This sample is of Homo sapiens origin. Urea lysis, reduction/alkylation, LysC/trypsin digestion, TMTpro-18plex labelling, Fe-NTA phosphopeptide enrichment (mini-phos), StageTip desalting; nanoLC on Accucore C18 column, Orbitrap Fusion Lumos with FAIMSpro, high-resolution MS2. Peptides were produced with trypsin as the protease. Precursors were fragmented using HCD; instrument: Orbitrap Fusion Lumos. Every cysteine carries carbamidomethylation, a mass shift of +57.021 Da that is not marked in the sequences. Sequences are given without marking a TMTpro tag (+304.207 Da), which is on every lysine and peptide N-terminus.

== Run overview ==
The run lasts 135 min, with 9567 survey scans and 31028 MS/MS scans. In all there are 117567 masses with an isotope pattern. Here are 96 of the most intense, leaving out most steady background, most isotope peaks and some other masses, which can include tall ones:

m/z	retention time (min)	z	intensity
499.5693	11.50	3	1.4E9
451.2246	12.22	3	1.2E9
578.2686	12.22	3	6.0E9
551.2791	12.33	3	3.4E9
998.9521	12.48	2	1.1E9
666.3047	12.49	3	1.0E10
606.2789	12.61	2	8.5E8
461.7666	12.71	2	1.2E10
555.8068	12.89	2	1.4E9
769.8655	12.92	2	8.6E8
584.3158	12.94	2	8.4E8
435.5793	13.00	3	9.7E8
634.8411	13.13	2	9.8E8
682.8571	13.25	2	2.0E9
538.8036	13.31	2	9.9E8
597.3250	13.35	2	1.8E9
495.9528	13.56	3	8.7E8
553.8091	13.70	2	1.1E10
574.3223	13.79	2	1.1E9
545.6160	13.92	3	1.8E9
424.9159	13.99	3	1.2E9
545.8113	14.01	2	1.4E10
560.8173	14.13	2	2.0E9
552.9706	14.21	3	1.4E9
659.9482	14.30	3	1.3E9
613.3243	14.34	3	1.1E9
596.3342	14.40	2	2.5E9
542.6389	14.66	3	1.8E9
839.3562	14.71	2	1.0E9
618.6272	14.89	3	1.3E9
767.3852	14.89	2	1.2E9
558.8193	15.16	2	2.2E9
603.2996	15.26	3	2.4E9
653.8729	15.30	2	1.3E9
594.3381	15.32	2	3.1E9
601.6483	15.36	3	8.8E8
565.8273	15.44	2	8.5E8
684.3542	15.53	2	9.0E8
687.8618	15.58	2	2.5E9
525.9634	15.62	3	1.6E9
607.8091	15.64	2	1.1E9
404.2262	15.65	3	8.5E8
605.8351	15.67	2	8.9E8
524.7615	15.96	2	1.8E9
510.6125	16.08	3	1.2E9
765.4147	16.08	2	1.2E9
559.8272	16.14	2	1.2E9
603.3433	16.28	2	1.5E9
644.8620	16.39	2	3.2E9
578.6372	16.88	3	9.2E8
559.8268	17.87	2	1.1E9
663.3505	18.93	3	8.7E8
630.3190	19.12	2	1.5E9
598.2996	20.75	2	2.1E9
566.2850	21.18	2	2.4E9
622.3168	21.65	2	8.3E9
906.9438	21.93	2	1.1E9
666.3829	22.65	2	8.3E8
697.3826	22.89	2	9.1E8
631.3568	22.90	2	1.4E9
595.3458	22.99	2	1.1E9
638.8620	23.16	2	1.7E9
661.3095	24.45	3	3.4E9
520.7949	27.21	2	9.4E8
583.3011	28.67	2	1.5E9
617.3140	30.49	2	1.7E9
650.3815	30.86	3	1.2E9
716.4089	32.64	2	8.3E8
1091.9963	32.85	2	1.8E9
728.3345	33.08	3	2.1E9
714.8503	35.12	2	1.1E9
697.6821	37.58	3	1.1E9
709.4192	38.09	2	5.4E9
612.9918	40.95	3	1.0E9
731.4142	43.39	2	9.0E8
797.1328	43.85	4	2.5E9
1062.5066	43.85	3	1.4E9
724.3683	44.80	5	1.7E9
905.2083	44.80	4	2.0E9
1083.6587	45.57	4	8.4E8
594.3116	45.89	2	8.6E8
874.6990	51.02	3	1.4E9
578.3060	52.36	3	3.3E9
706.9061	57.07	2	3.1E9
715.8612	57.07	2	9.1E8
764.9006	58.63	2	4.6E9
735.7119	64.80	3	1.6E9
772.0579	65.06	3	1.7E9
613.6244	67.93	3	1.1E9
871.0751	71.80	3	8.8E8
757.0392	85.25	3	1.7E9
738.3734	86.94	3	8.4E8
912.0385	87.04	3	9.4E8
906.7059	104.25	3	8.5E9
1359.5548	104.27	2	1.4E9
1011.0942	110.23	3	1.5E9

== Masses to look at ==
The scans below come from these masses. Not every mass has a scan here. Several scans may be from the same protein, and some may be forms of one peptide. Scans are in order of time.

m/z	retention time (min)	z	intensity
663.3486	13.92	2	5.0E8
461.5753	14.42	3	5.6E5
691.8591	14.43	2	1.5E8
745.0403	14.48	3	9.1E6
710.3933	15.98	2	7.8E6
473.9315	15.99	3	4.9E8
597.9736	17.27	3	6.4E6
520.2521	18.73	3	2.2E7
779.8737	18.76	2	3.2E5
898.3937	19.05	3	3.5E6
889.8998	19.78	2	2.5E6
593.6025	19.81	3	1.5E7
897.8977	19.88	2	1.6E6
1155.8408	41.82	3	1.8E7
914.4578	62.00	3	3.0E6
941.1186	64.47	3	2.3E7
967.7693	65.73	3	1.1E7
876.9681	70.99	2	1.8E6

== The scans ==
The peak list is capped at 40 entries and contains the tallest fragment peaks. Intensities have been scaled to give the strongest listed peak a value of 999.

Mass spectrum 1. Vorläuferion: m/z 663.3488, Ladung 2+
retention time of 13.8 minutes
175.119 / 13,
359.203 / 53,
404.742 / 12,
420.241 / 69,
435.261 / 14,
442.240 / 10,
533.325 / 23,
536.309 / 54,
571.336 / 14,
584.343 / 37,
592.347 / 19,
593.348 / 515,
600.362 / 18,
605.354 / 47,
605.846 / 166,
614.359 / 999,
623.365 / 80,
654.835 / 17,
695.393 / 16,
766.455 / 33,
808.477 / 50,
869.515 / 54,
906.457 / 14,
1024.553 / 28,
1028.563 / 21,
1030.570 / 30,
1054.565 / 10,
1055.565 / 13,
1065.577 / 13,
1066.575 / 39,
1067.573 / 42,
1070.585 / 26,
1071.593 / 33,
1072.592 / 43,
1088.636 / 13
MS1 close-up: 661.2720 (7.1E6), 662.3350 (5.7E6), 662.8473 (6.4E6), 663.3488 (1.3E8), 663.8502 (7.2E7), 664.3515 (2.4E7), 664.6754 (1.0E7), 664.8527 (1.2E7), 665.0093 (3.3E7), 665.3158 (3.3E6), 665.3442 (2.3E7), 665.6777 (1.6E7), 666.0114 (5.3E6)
Suggested sequence: DIPRT(+79.97)PSR
Assignment confidence: firm, 99%
Protein: Serine/arginine repetitive matrix protein 2 (SRRM2, Q9UQ35)
Peak identities:
- y1, 175.12
- y3, 359.20
- y7-H3PO4(2+), 404.74
- b1, 420.24
- b5-H3PO4(2+), 435.26
- y4-H3PO4, 442.24
- b2, 533.33
- parent-H3PO4(2+), 614.36
- parent-NH3(2+), 654.84
- y6-H3PO4, 695.39
- y7-H3PO4, 808.48
- b5-H3PO4, 869.52
- y7, 906.46

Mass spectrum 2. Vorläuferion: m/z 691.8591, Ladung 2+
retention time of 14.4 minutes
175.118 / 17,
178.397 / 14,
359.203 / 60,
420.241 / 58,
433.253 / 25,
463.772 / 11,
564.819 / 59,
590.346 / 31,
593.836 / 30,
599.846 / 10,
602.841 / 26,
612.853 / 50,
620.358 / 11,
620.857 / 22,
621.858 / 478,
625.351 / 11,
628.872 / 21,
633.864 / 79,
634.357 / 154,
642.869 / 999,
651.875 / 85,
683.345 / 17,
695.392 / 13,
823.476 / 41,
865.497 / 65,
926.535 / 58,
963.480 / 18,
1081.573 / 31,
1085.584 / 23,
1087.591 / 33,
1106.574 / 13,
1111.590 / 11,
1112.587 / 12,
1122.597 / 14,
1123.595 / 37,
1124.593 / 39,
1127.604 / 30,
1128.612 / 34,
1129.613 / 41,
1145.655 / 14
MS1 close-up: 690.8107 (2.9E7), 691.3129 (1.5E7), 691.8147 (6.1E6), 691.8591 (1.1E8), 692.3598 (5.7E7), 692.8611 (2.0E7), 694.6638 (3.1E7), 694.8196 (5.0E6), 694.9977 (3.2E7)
Suggested sequence: DGLPRT(+79.97)PSR
Assignment confidence: firm, 99%
Protein: Serine/arginine repetitive matrix protein 2 (SRRM2, Q9UQ35)
Peak identities:
- y1, 175.12
- y3, 359.20
- b1, 420.24
- y8-H3PO4(2+), 433.25
- b6-H3PO4(2+), 463.77
- b3, 590.35
- parent-H3PO4(2+), 642.87
- parent-NH3(2+), 683.35
- y6-H3PO4, 695.39
- y8-H3PO4, 865.50
- b6-H3PO4, 926.54
- y8, 963.48

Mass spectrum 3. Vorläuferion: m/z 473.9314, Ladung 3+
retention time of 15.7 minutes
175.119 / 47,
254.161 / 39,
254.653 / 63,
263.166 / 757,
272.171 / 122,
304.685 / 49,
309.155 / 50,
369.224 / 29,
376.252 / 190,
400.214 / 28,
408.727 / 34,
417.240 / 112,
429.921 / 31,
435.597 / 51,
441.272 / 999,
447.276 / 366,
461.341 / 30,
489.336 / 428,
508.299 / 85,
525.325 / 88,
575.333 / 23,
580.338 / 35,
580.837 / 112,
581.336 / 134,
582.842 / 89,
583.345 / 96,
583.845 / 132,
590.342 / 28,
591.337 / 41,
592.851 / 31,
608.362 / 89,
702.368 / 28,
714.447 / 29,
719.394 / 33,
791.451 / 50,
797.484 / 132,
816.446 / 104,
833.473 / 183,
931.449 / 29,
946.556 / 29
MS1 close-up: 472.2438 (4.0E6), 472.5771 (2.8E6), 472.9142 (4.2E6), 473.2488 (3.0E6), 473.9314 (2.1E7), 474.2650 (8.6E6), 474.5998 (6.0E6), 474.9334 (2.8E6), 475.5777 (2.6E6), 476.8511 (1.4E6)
Suggested sequence: ALPQT(+79.97)PRPR
Assignment confidence: firm, 99%
Protein: Serine/arginine repetitive matrix protein 2 (SRRM2, Q9UQ35)
Peak identities:
- y1, 175.12
- y2-H2O, 254.16
- y4-NH3(2+), 254.65
- y4(2+), 263.17
- y2, 272.17
- y5-H3PO4(2+), 304.69
- b1, 376.25
- y7-H3PO4(2+), 417.24
- parent-H3PO4(3+), 441.27
- a2, 461.34
- b2, 489.34
- y4-NH3, 508.30
- y4, 525.33
- y5-H3PO4, 608.36
- b4, 714.45
- b5-H3PO4, 797.48
- y7-H3PO4, 833.47
- y7, 931.45
- y8-H3PO4, 946.56

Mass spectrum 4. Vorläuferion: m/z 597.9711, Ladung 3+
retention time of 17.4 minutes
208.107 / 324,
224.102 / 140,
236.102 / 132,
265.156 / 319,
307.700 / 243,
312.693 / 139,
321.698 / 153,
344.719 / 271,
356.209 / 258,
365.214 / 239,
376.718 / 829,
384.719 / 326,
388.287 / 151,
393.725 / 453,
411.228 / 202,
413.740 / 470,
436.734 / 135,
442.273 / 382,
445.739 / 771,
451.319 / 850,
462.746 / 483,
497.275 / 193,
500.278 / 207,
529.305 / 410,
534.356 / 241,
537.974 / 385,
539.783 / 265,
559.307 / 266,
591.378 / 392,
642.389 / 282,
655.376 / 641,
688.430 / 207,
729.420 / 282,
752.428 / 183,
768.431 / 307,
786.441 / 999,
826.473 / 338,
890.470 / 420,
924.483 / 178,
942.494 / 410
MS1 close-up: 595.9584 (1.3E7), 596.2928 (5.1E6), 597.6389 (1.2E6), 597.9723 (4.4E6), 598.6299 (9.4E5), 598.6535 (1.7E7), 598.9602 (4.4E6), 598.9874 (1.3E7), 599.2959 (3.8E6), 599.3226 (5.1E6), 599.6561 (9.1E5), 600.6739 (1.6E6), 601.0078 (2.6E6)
Suggested sequence: HSLSGSS(+79.97)PGM(+15.99)K
Assignment confidence: good, 95%
Protein: Serine/arginine repetitive matrix protein 2 (SRRM2, Q9UQ35)
Peak identities:
- b2(2+), 265.16
- b3-H2O(2+), 312.69
- b3(2+), 321.70
- y4-CH4SO(2+), 344.72
- b4-H2O(2+), 356.21
- b4(2+), 365.21
- y4(2+), 376.72
- b5-H2O(2+), 384.72
- b5(2+), 393.73
- y5-H3PO4(2+), 411.23
- b1, 442.27
- y1, 451.32
- b2, 529.31
- y2-CH4SO, 534.36
- y3-CH4SO, 591.38
- b3, 642.39
- y3, 655.38
- y4-CH4SO, 688.43
- b4, 729.42
- y4, 752.43
- b5-H2O, 768.43
- b5, 786.44
- b7-H3PO4, 942.49

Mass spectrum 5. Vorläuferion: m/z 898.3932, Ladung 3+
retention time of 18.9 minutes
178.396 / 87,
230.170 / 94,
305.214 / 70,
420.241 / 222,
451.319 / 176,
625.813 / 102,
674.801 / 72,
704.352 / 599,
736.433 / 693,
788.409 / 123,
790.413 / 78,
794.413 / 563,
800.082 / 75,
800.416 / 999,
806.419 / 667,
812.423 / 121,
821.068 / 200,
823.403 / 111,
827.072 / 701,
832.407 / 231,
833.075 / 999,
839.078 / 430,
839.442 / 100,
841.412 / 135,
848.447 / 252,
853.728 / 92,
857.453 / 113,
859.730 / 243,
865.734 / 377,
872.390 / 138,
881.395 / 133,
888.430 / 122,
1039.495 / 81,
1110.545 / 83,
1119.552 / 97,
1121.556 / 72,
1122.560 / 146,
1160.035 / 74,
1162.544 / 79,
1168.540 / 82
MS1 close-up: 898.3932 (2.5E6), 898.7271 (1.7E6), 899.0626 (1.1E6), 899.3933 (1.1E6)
Suggested sequence: DGSGT(+79.97)PSRHS(+79.97)LSGSS(+79.97)PGMK
Assignment confidence: speculative, 20%
Also possible: DGSGT(+79.97)PS(+79.97)RHSLSGSS(+79.97)PGMK - speculative, 15%; DGS(+79.97)GTPSRHS(+79.97)LSGSS(+79.97)PGMK - speculative, 5%; DGS(+79.97)GTPS(+79.97)RHSLSGSS(+79.97)PGMK - speculative, 5%; none of these - tentative, 55%
Protein: Serine/arginine repetitive matrix protein 2 (SRRM2, Q9UQ35), if the peptide is right
Peak identities for the leading candidate:
- intact tag, 305.21
- b1, 420.24
- y1, 451.32
- b10-H3PO4(2+), 674.80
- b5-H3PO4, 704.35
- y4, 736.43
- parent-H3PO4(3+), 865.73
- b7-H3PO4, 888.43

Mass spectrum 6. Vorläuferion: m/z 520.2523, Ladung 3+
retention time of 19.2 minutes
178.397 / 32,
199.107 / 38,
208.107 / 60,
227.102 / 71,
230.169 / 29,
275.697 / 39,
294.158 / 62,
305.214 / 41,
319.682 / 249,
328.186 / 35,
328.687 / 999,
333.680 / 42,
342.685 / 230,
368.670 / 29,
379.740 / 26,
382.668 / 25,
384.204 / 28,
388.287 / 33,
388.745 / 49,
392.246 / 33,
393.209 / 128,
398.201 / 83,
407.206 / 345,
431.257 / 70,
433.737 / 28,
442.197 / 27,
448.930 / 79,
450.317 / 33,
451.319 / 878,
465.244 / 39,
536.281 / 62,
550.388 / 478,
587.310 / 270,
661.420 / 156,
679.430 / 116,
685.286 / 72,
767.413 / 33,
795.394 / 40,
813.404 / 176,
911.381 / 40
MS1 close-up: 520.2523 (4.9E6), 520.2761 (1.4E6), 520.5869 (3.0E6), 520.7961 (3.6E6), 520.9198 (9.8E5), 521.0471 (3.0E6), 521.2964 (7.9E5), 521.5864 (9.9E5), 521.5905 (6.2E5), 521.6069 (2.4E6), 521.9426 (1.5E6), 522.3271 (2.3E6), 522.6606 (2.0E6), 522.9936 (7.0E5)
Suggested sequence: SGS(+79.97)S(+79.97)PEVK
Assignment confidence: good, 90%
Protein: Serine/arginine repetitive matrix protein 2 (SRRM2, Q9UQ35)
Peak identities:
- y2(2+), 275.70
- intact tag, 305.21
- y4-H2O(2+), 379.74
- y4(2+), 388.75
- b1, 392.25
- b2-H2O, 431.26
- y1, 451.32
- y2, 550.39
- y3-H2O, 661.42
- y3, 679.43
- b4-H3PO4, 685.29
- b6-H3PO4, 911.38

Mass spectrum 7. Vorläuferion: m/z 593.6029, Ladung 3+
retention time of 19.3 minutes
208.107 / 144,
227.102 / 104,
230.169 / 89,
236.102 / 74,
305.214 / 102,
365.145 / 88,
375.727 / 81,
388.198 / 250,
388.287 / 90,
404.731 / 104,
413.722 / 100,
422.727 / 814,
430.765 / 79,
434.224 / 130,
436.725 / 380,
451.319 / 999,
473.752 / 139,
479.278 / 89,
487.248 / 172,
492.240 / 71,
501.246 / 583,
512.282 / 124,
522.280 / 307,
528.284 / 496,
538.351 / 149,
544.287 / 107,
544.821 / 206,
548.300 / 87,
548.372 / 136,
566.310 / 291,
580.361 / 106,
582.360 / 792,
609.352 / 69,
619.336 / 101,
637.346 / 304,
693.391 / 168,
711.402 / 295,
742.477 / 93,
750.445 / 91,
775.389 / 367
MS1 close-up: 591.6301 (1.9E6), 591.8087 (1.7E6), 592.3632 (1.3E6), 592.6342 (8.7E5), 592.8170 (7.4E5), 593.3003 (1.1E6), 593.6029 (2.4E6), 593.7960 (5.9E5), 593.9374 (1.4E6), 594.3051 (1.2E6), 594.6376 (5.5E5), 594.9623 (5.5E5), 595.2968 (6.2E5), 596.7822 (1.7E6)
Suggested sequence: SSSAS(+79.97)S(+79.97)PEMK
Assignment confidence: firm, 99%
Protein: Serine/arginine repetitive matrix protein 2 (SRRM2, Q9UQ35)
Peak identities:
- intact tag, 305.21
- y4(2+), 404.73
- y1, 451.32
- b2, 479.28
- b3-H2O, 548.30
- b3, 566.31
- y2, 582.36
- a4, 609.35
- b4-H2O, 619.34
- b4, 637.35
- y3-H2O, 693.39
- y3, 711.40

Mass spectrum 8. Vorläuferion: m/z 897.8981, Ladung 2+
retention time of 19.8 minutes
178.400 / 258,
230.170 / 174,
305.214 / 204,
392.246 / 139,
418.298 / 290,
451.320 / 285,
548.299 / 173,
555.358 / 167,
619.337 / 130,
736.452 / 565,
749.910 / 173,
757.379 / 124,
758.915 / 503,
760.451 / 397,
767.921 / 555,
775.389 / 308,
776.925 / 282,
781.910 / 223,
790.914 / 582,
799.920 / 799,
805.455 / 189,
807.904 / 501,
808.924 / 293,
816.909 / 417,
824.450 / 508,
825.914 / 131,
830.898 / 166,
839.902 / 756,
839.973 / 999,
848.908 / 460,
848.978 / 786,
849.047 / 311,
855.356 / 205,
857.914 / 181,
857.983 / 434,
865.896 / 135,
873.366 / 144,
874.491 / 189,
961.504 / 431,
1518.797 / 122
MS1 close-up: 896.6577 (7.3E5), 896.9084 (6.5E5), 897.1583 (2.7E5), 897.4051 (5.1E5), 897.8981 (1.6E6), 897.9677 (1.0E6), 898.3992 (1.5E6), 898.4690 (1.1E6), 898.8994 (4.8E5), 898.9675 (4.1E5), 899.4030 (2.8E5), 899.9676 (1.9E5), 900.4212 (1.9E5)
Suggested sequence: SSS(+79.97)ASS(+79.97)PEM(+15.99)K
Assignment confidence: tentative, 40%
Also possible: SS(+79.97)SASS(+79.97)PEM(+15.99)K - speculative, 25%; SSSAS(+79.97)S(+79.97)PEM(+15.99)K - speculative, 10%; SSS(+79.97)AS(+79.97)SPEM(+15.99)K - speculative, 10%; none of these - speculative, 15%
Protein: Serine/arginine repetitive matrix protein 2 (SRRM2, Q9UQ35)
Peak identities for the leading candidate:
- intact tag, 305.21
- b1, 392.25
- y1, 451.32
- b3-H3PO4, 548.30
- b4-H3PO4, 619.34
- y4-CH4SO, 760.45
- y4, 824.45
- parent-H3PO4(2+), 848.91
- parent-CH4SO(2+), 865.90
- b6-H3PO4, 873.37

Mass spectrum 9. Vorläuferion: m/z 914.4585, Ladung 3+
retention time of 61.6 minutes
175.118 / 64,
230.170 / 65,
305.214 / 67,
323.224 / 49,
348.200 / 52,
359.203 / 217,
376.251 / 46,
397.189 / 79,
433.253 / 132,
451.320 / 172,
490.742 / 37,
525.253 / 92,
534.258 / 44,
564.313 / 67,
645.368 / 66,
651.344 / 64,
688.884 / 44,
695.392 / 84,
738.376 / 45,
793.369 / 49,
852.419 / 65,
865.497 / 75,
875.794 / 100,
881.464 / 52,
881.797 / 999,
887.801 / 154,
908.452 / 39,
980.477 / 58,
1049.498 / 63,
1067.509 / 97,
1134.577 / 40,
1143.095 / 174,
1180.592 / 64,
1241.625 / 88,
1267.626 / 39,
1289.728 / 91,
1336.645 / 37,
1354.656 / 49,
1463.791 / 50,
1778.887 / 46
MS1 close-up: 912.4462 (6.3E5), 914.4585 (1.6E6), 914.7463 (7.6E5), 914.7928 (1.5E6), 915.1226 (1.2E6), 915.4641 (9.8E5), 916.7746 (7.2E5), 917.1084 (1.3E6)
Suggested sequence: AGMSSNQSISSPVLDAVPRT(+79.97)PSR
Assignment confidence: firm, 98%
Protein: Serine/arginine repetitive matrix protein 2 (SRRM2, Q9UQ35)
Peak identities:
- y1, 175.12
- intact tag, 305.21
- y6-H3PO4(2+), 348.20
- y3, 359.20
- b1, 376.25
- y6(2+), 397.19
- y8-H3PO4(2+), 433.25
- b3, 564.31
- y12-H3PO4(2+), 645.37
- b4, 651.34
- y13-H3PO4(2+), 688.88
- y6-H3PO4, 695.39
- b5, 738.38
- y6, 793.37
- b6, 852.42
- y8-H3PO4, 865.50
- parent-H3PO4(3+), 881.80
- parent-H2O(3+), 908.45
- b7, 980.48
- b8-H2O, 1049.50
- b8, 1067.51
- y22-H3PO4(2+), 1134.58
- b20-H3PO4(2+), 1143.10
- b9, 1180.59
- b10, 1267.63
- y12-H3PO4, 1289.73
- b11-H2O, 1336.65
- b11, 1354.66
- y14-H3PO4, 1463.79
- b15, 1778.89

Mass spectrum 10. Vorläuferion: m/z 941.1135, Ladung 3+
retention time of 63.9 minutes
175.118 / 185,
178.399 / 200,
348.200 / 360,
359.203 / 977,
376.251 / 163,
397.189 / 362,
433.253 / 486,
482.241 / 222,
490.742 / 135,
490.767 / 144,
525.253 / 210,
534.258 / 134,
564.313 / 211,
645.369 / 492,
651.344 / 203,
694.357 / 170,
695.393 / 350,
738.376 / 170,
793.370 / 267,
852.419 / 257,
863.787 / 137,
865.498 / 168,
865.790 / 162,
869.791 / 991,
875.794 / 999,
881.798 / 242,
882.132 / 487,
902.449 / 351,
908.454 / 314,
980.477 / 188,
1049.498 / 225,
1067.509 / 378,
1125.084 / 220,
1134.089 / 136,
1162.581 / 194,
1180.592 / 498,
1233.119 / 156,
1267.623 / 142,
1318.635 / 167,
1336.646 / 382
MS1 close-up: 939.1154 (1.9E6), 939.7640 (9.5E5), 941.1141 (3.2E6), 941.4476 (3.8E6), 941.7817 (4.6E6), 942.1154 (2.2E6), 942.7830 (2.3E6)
Relative to scan 9, the neutral mass is about 79.97 Da heavier. Shared peaks include scan 9's b7, b8, b9, b10, y1, y3, y6 and y6(2+).
Suggested sequence: AGMSSNQSISS(+79.97)PVLDAVPRT(+79.97)PSR
Assignment confidence: good, 95%
Protein: Serine/arginine repetitive matrix protein 2 (SRRM2, Q9UQ35)
Peak identities:
- y1, 175.12
- y6-H3PO4(2+), 348.20
- y3, 359.20
- b1, 376.25
- y6(2+), 397.19
- y8-H3PO4(2+), 433.25
- y8(2+), 482.24
- y9-H3PO4(2+), 490.77
- b3, 564.31
- y12-H3PO4(2+), 645.37
- b4, 651.34
- y12(2+), 694.36
- y6-H3PO4, 695.39
- b5, 738.38
- y6, 793.37
- b6, 852.42
- y8-H3PO4, 865.50
- parent-H3PO4(3+), 908.45
- b7, 980.48
- b8-H2O, 1049.50
- b8, 1067.51
- b9-H2O, 1162.58
- b9, 1180.59
- b10, 1267.62
- b11-H3PO4, 1336.65

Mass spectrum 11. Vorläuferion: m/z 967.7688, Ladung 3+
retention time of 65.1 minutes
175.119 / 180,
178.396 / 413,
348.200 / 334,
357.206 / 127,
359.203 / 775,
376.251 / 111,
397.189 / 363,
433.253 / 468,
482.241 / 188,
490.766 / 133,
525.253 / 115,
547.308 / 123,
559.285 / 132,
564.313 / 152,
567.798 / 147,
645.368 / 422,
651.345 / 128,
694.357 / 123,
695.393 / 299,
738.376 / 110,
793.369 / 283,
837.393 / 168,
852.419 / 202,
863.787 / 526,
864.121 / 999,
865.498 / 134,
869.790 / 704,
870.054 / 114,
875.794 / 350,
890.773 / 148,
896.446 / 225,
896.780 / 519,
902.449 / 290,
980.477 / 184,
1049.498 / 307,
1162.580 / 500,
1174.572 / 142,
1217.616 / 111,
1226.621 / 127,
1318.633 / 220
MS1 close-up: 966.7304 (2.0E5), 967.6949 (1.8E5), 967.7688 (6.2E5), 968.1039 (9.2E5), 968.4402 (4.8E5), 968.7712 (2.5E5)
Against scan 10, this peptide measures about 79.97 Da heavier. Shared peaks include that scan's b6, b7, y1, y3, y6, y6(2+), y8(2+) and y12(2+).
Suggested sequence: AGMSSNQS(+79.97)ISS(+79.97)PVLDAVPRT(+79.97)PSR
Assignment confidence: good, 85%
Also possible: AGMSSNQSIS(+79.97)S(+79.97)PVLDAVPRT(+79.97)PSR - speculative, 5%; AGMSSNQS(+79.97)IS(+79.97)SPVLDAVPRT(+79.97)PSR - speculative, 5%
Protein: Serine/arginine repetitive matrix protein 2 (SRRM2, Q9UQ35)
Peak identities for the leading candidate:
- y1, 175.12
- y6-H3PO4(2+), 348.20
- y3, 359.20
- b1, 376.25
- y6(2+), 397.19
- y8-H3PO4(2+), 433.25
- y8(2+), 482.24
- y9-H3PO4(2+), 490.77
- y10-H3PO4(2+), 547.31
- b3, 564.31
- y12-H3PO4(2+), 645.37
- b4, 651.35
- y12(2+), 694.36
- y6-H3PO4, 695.39
- b5, 738.38
- y6, 793.37
- b6, 852.42
- y8-H3PO4, 865.50
- b7, 980.48
- b8-H3PO4, 1049.50
- b9-H3PO4, 1162.58

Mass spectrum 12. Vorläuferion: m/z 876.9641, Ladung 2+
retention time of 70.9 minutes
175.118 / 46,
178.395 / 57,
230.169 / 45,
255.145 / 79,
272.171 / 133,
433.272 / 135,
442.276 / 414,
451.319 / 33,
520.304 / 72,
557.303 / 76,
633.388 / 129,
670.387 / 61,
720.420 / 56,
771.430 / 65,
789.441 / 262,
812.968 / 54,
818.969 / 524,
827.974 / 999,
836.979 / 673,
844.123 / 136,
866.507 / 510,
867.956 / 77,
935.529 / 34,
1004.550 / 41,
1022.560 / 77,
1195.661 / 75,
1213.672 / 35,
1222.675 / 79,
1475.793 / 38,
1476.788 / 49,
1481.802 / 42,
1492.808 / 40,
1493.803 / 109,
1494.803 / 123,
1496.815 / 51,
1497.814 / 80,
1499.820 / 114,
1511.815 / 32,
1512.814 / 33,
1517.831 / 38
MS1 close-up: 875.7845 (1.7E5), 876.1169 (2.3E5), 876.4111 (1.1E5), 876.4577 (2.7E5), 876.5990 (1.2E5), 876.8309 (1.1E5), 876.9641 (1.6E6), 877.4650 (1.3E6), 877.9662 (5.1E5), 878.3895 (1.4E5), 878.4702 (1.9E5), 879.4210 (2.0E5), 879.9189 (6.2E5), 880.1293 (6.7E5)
Suggested sequence: QSISS(+79.97)PVLDAVPR
Assignment confidence: firm, 99%
Protein: Serine/arginine repetitive matrix protein 2 (SRRM2, Q9UQ35)
Peak identities:
- y1, 175.12
- y2-NH3, 255.15
- y2, 272.17
- b1, 433.27
- y4, 442.28
- b2, 520.30
- y5, 557.30
- b3, 633.39
- y6, 670.39
- b4, 720.42
- b5-H3PO4, 789.44
- parent-H3PO4(2+), 827.97
- y8, 866.51
- parent-H2O(2+), 867.96
- y9-H3PO4, 935.53
- y10-H3PO4, 1022.56
- b9-H3PO4, 1213.67
- y12-H3PO4, 1222.68

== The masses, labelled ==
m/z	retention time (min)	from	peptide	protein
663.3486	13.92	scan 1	DIPRT(+79.97)PSR	SRRM2
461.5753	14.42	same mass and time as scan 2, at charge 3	DGLPRT(+79.97)PSR	SRRM2
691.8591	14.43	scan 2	DGLPRT(+79.97)PSR	SRRM2
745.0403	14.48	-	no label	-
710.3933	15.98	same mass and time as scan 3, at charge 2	ALPQT(+79.97)PRPR	SRRM2
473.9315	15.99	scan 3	ALPQT(+79.97)PRPR	SRRM2
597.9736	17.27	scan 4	HSLSGSS(+79.97)PGM(+15.99)K	SRRM2
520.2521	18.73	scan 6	SGS(+79.97)S(+79.97)PEVK	SRRM2
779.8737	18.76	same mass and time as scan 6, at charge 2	SGS(+79.97)S(+79.97)PEVK	SRRM2
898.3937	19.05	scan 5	DGSGT(+79.97)PSRHS(+79.97)LSGSS(+79.97)PGMK (only a guess)	SRRM2, if the peptide is right
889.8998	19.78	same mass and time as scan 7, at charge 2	SSSAS(+79.97)S(+79.97)PEMK	SRRM2
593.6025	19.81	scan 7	SSSAS(+79.97)S(+79.97)PEMK	SRRM2
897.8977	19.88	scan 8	SSS(+79.97)ASS(+79.97)PEM(+15.99)K (site uncertain)	SRRM2
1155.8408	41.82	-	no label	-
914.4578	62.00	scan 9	AGMSSNQSISSPVLDAVPRT(+79.97)PSR	SRRM2
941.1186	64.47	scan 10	AGMSSNQSISS(+79.97)PVLDAVPRT(+79.97)PSR	SRRM2
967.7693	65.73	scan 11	AGMSSNQS(+79.97)ISS(+79.97)PVLDAVPRT(+79.97)PSR (site uncertain)	SRRM2
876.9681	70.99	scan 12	QSISS(+79.97)PVLDAVPR	SRRM2

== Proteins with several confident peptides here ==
- Scans 1, 2, 3, 4, 6, 7, 8, 9, 10, 11 and 12: 8 peptides of Serine/arginine repetitive matrix protein 2 (SRRM2, Q9UQ35). These scans cover residues 1394-1416, 1419-1437, 1457-1475, 1488-1496 and 1598-1605 of its 2752 residues. Scan 5 may belong here too.